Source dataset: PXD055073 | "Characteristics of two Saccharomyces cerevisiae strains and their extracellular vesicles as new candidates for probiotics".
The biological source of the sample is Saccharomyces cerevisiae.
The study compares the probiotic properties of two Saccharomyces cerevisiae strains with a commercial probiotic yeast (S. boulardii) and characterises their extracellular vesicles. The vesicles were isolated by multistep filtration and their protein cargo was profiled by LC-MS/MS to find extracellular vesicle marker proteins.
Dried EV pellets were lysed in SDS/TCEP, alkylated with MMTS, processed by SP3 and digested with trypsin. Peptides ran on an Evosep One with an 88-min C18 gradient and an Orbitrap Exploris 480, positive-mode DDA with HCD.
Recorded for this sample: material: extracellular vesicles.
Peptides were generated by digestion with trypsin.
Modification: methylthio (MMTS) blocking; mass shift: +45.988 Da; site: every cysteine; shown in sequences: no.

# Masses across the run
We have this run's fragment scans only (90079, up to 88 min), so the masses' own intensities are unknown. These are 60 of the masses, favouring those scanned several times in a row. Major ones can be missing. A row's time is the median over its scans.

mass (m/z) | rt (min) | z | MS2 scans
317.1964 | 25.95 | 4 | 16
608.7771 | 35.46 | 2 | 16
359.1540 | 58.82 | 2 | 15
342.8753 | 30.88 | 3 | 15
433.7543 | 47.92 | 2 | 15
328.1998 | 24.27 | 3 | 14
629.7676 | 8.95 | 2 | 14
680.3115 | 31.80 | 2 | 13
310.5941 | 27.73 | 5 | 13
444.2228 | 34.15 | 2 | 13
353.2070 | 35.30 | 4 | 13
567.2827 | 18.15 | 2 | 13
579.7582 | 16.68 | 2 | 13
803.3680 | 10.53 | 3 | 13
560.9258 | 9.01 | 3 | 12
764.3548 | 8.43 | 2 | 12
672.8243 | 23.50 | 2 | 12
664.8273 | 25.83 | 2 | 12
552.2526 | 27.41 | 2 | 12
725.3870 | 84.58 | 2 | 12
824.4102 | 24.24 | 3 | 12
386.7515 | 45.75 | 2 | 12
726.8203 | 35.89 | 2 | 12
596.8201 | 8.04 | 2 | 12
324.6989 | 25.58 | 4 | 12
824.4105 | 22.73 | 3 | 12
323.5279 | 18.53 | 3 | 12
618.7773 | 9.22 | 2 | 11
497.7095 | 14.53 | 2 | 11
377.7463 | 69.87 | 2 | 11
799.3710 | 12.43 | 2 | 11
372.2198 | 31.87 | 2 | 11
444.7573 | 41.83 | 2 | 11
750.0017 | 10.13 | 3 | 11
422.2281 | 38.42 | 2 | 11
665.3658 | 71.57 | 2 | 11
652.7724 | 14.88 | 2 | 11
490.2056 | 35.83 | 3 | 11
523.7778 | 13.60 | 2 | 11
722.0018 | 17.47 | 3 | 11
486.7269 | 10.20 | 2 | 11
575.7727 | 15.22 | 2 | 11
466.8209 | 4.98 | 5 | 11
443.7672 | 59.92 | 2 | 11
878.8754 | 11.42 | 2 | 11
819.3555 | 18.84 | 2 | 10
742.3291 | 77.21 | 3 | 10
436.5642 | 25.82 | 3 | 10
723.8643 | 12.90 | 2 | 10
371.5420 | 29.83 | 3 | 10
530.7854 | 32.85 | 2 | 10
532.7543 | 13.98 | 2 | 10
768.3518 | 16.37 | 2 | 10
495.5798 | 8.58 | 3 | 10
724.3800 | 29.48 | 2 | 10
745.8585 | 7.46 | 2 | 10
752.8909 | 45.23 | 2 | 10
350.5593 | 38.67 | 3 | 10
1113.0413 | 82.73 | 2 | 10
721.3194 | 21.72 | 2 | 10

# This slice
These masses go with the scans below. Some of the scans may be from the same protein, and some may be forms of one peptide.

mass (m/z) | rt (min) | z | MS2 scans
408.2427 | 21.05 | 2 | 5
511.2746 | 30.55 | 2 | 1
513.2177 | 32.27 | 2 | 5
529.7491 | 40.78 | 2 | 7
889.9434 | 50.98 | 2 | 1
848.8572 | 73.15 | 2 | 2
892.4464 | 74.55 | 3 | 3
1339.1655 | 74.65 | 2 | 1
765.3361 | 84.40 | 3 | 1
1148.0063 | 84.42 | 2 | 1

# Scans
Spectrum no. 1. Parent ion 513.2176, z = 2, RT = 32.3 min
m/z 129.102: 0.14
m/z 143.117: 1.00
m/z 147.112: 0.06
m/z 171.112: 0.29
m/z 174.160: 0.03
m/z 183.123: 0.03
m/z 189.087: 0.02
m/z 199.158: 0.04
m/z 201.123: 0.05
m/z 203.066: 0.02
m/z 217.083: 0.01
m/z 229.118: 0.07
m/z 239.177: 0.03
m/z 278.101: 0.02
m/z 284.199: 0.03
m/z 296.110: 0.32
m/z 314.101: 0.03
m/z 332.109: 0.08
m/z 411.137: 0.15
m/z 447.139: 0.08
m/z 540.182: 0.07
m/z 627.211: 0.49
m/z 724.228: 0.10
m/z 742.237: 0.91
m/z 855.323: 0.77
Possible identities:
1. GLLDSEDCK [very strong, 99%]
Fragment matches: [(129.102, "y1-H2O"), (143.117, "a2"), (147.112, "y1"), (171.112, "b2"), (189.087, "internal SE-CO"), (201.123, "internal LD-CO"), (203.066, "internal DS"), (217.083, "internal SE"), (229.118, "internal LD"), (278.101, "y2-H2O"), (284.199, "b3"), (296.110, "y2"), (314.101, "internal DSE-H2O"), (332.109, "internal DSE"), (411.137, "y3"), (447.139, "internal DSED"), (540.182, "y4"), (627.211, "y5"), (724.228, "y6-H2O"), (742.237, "y6"), (855.323, "y7")]

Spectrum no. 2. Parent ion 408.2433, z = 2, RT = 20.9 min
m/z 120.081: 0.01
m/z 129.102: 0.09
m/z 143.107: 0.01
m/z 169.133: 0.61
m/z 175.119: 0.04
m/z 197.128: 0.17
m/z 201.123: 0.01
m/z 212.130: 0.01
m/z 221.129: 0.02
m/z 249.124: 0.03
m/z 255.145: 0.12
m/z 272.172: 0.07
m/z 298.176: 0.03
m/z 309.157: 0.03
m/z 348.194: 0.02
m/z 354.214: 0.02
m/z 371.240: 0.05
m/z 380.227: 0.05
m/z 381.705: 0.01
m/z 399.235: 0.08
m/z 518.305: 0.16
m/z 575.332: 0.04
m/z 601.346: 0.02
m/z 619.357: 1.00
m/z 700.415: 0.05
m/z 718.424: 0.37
Possible identities:
1. PVTFVPR [very strong, 99%]
Fragment matches: [(120.081, "F immonium"), (169.133, "a2"), (175.119, "y1"), (197.128, "b2"), (201.123, "internal VT"), (221.129, "internal TF-CO"), (249.124, "internal TF"), (255.145, "y2-NH3"), (272.172, "y2"), (298.176, "b3"), (348.194, "internal VTF"), (354.214, "y3-NH3"), (371.240, "y3"), (399.235, "p-H2O(2+)"), (518.305, "y4"), (601.346, "y5-H2O"), (619.357, "y5"), (700.415, "y6-H2O"), (718.424, "y6")]

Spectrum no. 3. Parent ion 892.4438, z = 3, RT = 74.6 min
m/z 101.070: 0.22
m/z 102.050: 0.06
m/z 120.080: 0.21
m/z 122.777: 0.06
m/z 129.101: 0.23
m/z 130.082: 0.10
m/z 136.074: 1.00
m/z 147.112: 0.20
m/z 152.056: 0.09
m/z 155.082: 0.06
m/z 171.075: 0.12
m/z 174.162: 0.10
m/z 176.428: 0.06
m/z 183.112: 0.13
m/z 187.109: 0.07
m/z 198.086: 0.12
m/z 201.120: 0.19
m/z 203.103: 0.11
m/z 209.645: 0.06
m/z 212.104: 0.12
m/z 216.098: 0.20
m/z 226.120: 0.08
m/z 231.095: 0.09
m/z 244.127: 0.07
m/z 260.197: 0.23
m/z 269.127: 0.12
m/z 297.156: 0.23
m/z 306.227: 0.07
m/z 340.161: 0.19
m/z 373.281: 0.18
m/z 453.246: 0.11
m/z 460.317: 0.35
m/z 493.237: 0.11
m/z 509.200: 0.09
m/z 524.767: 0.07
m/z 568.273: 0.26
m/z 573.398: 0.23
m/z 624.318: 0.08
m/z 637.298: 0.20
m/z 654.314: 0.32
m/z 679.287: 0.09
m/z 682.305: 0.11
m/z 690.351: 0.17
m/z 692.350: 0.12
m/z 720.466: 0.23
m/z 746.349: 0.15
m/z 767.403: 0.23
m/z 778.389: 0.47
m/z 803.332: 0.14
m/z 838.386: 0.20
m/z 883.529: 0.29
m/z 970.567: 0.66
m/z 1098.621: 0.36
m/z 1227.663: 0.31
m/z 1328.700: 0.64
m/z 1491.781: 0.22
Possible identities:
1. VTNPGNAIDSSQYTEQSYFLSLLK [very strong, 99%]
From: GPI-anchored aspartic protease (YPS7, A6ZYU9)
Fragment matches: [(101.070, "Q immonium"), (120.080, "F immonium"), (129.101, "y1-H2O"), (136.074, "Y immonium"), (147.112, "y1"), (155.082, "internal PG"), (183.112, "b2-H2O"), (198.086, "internal TN-H2O"), (201.120, "b2"), (212.104, "internal NP"), (216.098, "internal TN"), (260.197, "y2"), (269.127, "internal NPG"), (297.156, "b3-H2O"), (340.161, "internal PGNA"), (373.281, "y3"), (453.246, "internal PGNAI"), (460.317, "y4"), (568.273, "internal PGNAID"), (573.398, "y5"), (637.298, "b7-NH3"), (654.314, "b7"), (720.466, "y6"), (767.403, "b8"), (883.529, "y7"), (970.567, "y8"), (1098.621, "y9"), (1227.663, "y10"), (1328.700, "y11"), (1491.781, "y12")]

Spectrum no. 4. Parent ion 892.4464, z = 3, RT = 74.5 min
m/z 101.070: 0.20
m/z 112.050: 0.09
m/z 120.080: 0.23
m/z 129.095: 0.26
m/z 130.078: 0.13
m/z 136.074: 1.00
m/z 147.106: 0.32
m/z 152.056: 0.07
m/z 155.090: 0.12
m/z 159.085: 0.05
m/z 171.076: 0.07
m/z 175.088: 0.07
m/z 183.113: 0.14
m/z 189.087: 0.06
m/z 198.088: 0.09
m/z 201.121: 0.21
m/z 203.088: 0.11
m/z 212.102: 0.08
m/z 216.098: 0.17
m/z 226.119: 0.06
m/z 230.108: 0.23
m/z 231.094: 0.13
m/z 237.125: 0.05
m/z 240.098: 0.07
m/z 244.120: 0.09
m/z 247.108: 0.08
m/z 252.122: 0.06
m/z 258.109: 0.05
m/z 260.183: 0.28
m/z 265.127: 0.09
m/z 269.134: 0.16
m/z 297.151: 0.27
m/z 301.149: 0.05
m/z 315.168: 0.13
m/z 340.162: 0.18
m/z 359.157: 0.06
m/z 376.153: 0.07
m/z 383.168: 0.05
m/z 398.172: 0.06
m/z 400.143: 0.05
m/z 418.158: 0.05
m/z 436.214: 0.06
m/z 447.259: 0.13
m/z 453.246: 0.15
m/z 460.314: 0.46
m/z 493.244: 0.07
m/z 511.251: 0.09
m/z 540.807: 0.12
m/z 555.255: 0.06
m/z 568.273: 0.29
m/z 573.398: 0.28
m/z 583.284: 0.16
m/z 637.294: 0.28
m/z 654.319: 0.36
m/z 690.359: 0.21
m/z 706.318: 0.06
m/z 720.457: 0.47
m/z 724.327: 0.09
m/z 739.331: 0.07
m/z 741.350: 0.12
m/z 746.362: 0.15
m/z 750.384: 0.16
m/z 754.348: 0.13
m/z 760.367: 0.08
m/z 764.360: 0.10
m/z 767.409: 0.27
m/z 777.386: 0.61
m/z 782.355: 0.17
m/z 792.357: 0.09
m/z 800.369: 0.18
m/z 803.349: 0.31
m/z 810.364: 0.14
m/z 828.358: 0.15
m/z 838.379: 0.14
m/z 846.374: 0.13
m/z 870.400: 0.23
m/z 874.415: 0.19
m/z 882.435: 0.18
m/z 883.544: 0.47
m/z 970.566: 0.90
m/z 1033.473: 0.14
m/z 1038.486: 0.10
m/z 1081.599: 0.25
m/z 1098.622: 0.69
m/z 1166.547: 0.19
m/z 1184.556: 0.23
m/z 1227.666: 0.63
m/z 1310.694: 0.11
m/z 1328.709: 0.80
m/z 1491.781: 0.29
Same precursor as scan 3 and at about the same time. Recurring here: that scan's y5, y6, y7, y8, y9, y10, y11 and y12.
Possible identities:
1. VTNPGNAIDSSQYTEQSYFLSLLK [very strong, 99%]
From: GPI-anchored aspartic protease (YPS7, A6ZYU9)
Fragment matches: [(101.070, "Q immonium"), (120.080, "F immonium"), (136.074, "Y immonium"), (183.113, "b2-H2O"), (198.088, "internal TN-H2O"), (201.121, "b2"), (212.102, "internal NP"), (216.098, "internal TN"), (240.098, "internal EQ-H2O"), (258.109, "internal EQ"), (297.151, "b3-H2O"), (315.168, "b3"), (340.162, "internal PGNA"), (359.157, "internal TEQ"), (383.168, "internal NPGN"), (398.172, "internal SYF"), (418.158, "internal DSSQ"), (453.246, "internal PGNAI"), (460.314, "y4"), (540.807, "y9-H2O(2+)"), (568.273, "internal PGNAID"), (573.398, "y5"), (583.284, "b6"), (637.294, "b7-NH3"), (654.319, "b7"), (720.457, "y6"), (750.384, "b8-NH3"), (767.409, "b8"), (882.435, "b9"), (883.544, "y7"), (970.566, "y8"), (1038.486, "b11-H2O"), (1081.599, "y9-NH3"), (1098.622, "y9"), (1166.547, "b12-H2O"), (1184.556, "b12"), (1227.666, "y10"), (1310.694, "y11-H2O"), (1328.709, "y11"), (1491.781, "y12")]

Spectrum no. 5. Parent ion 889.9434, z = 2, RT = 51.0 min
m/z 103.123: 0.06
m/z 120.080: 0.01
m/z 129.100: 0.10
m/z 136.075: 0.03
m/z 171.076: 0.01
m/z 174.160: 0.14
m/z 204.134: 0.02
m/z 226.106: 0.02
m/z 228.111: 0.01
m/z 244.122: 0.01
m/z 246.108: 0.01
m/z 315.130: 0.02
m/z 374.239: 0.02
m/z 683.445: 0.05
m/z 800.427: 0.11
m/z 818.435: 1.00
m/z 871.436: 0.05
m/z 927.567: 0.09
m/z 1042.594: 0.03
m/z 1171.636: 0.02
Possible identities:
1. SGTSSSTEDPFPVLAVGK [strong, 90%]
From: GPI-anchored aspartic protease (YPS7, A6ZYU9)
Fragment matches: [(120.080, "F immonium"), (204.134, "y2"), (246.108, "b3"), (315.130, "b4-H2O"), (374.239, "y4"), (683.445, "y7"), (927.567, "y9"), (1042.594, "y10"), (1171.636, "y11")]

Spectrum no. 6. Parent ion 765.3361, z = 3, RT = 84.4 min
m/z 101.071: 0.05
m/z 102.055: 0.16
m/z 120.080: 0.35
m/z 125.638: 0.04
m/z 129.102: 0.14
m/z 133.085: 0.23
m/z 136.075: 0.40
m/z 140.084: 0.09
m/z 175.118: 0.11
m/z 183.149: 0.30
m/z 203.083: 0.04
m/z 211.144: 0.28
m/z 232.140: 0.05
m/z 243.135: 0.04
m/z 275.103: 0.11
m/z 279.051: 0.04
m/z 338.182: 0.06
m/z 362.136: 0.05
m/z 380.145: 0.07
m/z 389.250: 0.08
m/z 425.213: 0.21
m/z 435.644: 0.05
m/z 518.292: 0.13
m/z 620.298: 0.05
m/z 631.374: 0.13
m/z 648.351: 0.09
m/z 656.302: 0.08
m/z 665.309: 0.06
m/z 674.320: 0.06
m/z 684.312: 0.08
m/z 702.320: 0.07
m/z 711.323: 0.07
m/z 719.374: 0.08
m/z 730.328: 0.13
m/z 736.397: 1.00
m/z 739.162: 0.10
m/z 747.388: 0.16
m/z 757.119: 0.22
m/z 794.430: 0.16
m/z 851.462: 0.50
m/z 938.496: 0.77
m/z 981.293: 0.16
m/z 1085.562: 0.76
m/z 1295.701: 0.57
Possible identities:
1. QCCESNLEPLFSGYIETLR [very strong, 99%]
Fragment matches: [(101.071, "a1"), (102.055, "E immonium"), (120.080, "F immonium"), (136.075, "Y immonium"), (175.118, "y1"), (183.149, "internal PL-CO"), (211.144, "internal PL"), (243.135, "internal LE"), (389.250, "y3"), (518.292, "y4"), (631.374, "y5"), (648.351, "y11(2+)"), (739.162, "b6-H2O"), (794.430, "y6"), (851.462, "y7"), (938.496, "y8"), (981.293, "b8-H2O"), (1085.562, "y9"), (1295.701, "y11")]

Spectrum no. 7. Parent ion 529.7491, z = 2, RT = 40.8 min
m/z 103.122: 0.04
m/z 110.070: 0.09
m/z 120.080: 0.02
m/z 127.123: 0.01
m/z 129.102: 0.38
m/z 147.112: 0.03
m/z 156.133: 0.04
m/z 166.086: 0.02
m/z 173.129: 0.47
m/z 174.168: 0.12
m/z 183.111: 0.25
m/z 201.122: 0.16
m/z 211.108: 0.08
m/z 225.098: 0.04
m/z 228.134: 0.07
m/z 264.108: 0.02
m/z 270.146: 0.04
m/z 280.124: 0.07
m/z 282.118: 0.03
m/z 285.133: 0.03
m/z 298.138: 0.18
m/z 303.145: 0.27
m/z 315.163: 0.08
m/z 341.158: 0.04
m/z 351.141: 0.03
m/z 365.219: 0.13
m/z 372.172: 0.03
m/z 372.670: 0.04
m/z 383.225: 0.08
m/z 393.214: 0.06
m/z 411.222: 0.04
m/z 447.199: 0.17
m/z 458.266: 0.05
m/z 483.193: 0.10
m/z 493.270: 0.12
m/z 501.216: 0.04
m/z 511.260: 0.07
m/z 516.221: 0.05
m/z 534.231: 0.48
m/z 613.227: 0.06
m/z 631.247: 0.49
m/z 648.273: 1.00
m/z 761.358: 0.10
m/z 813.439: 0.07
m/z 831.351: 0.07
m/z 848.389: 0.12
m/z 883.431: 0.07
Possible identities: unidentified

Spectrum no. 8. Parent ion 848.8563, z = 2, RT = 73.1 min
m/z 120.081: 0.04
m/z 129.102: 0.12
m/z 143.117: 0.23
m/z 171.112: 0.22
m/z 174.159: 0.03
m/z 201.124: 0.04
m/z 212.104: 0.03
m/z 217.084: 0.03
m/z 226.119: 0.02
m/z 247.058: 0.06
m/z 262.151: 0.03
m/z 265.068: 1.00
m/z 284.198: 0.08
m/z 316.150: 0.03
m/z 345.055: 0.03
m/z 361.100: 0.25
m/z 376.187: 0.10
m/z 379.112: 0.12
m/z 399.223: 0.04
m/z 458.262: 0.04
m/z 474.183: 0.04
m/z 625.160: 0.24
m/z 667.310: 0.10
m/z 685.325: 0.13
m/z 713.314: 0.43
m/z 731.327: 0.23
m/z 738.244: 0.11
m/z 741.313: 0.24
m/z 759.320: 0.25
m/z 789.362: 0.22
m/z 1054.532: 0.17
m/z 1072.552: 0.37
Possible identities:
1. GLLESEDSKLPCNPC [strong, 90%]
Fragment matches: [(143.117, "a2"), (171.112, "b2"), (212.104, "internal NP"), (217.084, "internal ES"), (247.058, "y2-H2O"), (265.068, "y2"), (284.198, "b3"), (361.100, "y3-H2O"), (379.112, "y3"), (474.183, "internal LPCN"), (625.160, "y5"), (738.244, "y6"), (1054.532, "b10-H2O"), (1072.552, "b10")]

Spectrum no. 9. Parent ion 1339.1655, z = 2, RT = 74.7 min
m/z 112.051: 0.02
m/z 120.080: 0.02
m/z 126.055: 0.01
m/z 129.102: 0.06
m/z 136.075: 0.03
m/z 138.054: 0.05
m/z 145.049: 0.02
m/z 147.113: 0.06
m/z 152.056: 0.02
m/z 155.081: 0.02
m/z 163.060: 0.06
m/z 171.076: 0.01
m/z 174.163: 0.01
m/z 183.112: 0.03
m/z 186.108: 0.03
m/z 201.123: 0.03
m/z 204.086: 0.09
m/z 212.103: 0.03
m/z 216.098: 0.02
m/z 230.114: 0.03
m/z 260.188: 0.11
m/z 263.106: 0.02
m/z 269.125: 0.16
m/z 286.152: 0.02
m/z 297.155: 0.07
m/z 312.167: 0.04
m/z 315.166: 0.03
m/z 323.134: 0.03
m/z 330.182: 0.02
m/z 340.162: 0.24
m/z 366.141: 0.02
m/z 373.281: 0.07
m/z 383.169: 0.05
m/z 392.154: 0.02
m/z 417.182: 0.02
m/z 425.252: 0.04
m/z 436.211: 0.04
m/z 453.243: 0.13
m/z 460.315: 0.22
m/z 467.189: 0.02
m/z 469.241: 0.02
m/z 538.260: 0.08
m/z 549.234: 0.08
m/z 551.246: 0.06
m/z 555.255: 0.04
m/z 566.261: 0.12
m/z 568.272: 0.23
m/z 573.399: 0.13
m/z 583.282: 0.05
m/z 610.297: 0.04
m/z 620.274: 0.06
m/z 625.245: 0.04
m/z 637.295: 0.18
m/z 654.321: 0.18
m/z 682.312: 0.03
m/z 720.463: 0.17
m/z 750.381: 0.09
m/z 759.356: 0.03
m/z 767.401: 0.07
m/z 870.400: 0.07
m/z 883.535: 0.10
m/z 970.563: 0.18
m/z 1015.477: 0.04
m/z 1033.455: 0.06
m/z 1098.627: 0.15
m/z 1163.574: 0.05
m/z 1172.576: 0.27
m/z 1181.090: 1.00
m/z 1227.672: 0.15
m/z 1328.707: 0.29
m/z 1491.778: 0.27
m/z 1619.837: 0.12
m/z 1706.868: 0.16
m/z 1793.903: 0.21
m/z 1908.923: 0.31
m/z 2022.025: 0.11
Possible identities:
1. VTNPGNAIDSSQYTEQSYFLSLLK as its M+2 isotope [very strong, 99%]
From: GPI-anchored aspartic protease (YPS7, A6ZYU9)
Fragment matches: [(120.080, "F immonium"), (129.102, "y1-H2O"), (136.075, "Y immonium"), (147.113, "y1"), (155.081, "internal PG"), (183.112, "b2-H2O"), (201.123, "b2"), (212.103, "internal NP"), (216.098, "internal TN"), (269.125, "internal NPG"), (297.155, "b3-H2O"), (315.166, "b3"), (340.162, "internal PGNA"), (373.281, "y3"), (383.169, "internal NPGN"), (453.243, "internal PGNAI"), (460.315, "y4"), (469.241, "b5"), (566.261, "b6-NH3"), (568.272, "internal PGNAID"), (573.399, "y5"), (583.282, "b6"), (637.295, "b7-NH3"), (654.321, "b7"), (720.463, "y6"), (750.381, "b8-NH3"), (767.401, "b8"), (883.535, "y7"), (970.563, "y8"), (1098.627, "y9"), (1172.576, "y21-NH3(2+)"), (1181.090, "y21(2+)"), (1227.672, "y10"), (1328.707, "y11"), (1491.778, "y12"), (1619.837, "y13"), (1706.868, "y14"), (1793.903, "y15"), (1908.923, "y16"), (2022.025, "y17")]

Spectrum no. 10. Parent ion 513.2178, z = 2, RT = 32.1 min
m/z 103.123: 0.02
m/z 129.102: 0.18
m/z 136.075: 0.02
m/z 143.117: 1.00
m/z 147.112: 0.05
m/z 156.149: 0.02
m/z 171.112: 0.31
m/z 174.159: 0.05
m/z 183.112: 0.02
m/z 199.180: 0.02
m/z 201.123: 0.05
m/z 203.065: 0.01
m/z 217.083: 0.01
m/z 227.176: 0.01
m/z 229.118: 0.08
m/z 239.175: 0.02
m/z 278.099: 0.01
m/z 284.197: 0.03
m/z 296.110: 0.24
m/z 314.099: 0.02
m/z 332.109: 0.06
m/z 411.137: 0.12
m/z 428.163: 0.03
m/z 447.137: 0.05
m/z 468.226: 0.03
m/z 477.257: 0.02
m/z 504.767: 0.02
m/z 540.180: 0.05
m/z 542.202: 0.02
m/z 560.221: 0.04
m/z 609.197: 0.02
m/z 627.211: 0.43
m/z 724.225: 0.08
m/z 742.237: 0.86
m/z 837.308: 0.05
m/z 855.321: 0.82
The same precursor as scan 1 and at about the same time. Recurring here: that scan's b3, y1, y2, y3, y4, y5, y6 and y7.
Possible identities:
1. GLLDSEDCK [very strong, 99%]
Fragment matches: [(129.102, "y1-H2O"), (143.117, "a2"), (147.112, "y1"), (171.112, "b2"), (199.180, "internal LL-CO"), (201.123, "internal LD-CO"), (203.065, "internal DS"), (217.083, "internal SE"), (227.176, "internal LL"), (229.118, "internal LD"), (278.099, "y2-H2O"), (284.197, "b3"), (296.110, "y2"), (314.099, "internal DSE-H2O"), (332.109, "internal DSE"), (411.137, "y3"), (428.163, "y7(2+)"), (447.137, "internal DSED"), (540.180, "y4"), (609.197, "y5-H2O"), (627.211, "y5"), (724.225, "y6-H2O"), (742.237, "y6"), (837.308, "y7-H2O"), (855.321, "y7")]

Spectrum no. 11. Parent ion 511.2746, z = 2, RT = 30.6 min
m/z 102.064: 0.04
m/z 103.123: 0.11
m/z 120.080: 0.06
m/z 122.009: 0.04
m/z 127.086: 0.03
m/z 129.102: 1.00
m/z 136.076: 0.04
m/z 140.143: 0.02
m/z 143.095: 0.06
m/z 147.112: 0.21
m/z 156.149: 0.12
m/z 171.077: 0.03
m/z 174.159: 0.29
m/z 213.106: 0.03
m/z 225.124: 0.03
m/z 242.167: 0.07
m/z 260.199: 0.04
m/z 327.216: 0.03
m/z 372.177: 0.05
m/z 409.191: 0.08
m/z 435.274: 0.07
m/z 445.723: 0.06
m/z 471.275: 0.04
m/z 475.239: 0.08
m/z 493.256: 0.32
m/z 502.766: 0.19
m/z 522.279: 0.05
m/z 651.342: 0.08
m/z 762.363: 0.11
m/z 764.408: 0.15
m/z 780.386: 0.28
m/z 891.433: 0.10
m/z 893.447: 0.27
Possible identities:
1. KEELICLK [weak, 50%]
2. KEELLCLK [weak, 50%]
Fragment matches (first sequence): [(129.102, "y1-H2O"), (147.112, "y1"), (260.199, "y2"), (372.177, "internal EEL"), (409.191, "y3"), (502.766, "p-NH3(2+)"), (522.279, "y4"), (762.363, "b6"), (764.408, "y6"), (893.447, "y7")]

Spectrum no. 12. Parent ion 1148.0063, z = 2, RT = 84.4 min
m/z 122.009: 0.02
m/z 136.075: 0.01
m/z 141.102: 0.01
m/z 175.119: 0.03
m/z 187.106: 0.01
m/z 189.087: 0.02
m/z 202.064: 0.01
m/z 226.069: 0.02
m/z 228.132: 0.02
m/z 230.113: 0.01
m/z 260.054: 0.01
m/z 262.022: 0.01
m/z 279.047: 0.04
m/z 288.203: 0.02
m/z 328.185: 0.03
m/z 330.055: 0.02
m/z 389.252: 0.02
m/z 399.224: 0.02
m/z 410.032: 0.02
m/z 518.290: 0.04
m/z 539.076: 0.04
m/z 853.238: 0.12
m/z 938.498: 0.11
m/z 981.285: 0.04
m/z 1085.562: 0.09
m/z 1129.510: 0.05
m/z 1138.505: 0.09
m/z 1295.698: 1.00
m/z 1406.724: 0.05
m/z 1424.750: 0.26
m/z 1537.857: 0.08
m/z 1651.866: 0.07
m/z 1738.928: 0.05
Possible identities:
1. QCCESNLEPLFSGYIETLR as its M+1 isotope [very strong, 98%]
Fragment matches: [(136.075, "Y immonium"), (175.119, "y1"), (228.132, "internal NL"), (260.054, "b2-H2O"), (279.047, "internal CE"), (288.203, "y2"), (389.252, "y3"), (410.032, "b3-NH3"), (518.290, "y4"), (539.076, "b4-NH3"), (853.238, "b7-NH3"), (938.498, "y8"), (981.285, "b8-H2O"), (1085.562, "y9"), (1138.505, "p-H2O(2+)"), (1295.698, "y11"), (1406.724, "y12-H2O"), (1424.750, "y12"), (1651.866, "y14"), (1738.928, "y15")]

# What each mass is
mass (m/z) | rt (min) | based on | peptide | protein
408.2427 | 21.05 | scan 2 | PVTFVPR | -
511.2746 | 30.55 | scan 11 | KEELICLK (I or L uncertain) | -
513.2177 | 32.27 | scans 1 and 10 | GLLDSEDCK | -
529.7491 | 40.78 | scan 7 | unassigned | -
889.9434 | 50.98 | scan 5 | SGTSSSTEDPFPVLAVGK | YPS7
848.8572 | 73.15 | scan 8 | GLLESEDSKLPCNPC | -
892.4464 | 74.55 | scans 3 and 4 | VTNPGNAIDSSQYTEQSYFLSLLK | YPS7
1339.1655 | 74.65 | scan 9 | VTNPGNAIDSSQYTEQSYFLSLLK as its M+2 isotope | YPS7
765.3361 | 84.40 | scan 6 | QCCESNLEPLFSGYIETLR | -
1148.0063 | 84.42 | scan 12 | QCCESNLEPLFSGYIETLR as its M+1 isotope | -

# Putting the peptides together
- Scans 3, 4, 5 and 9: 2 peptides of GPI-anchored aspartic protease (YPS7, A6ZYU9). These scans cover residues 33-50 and 198-221 of its 596 residues.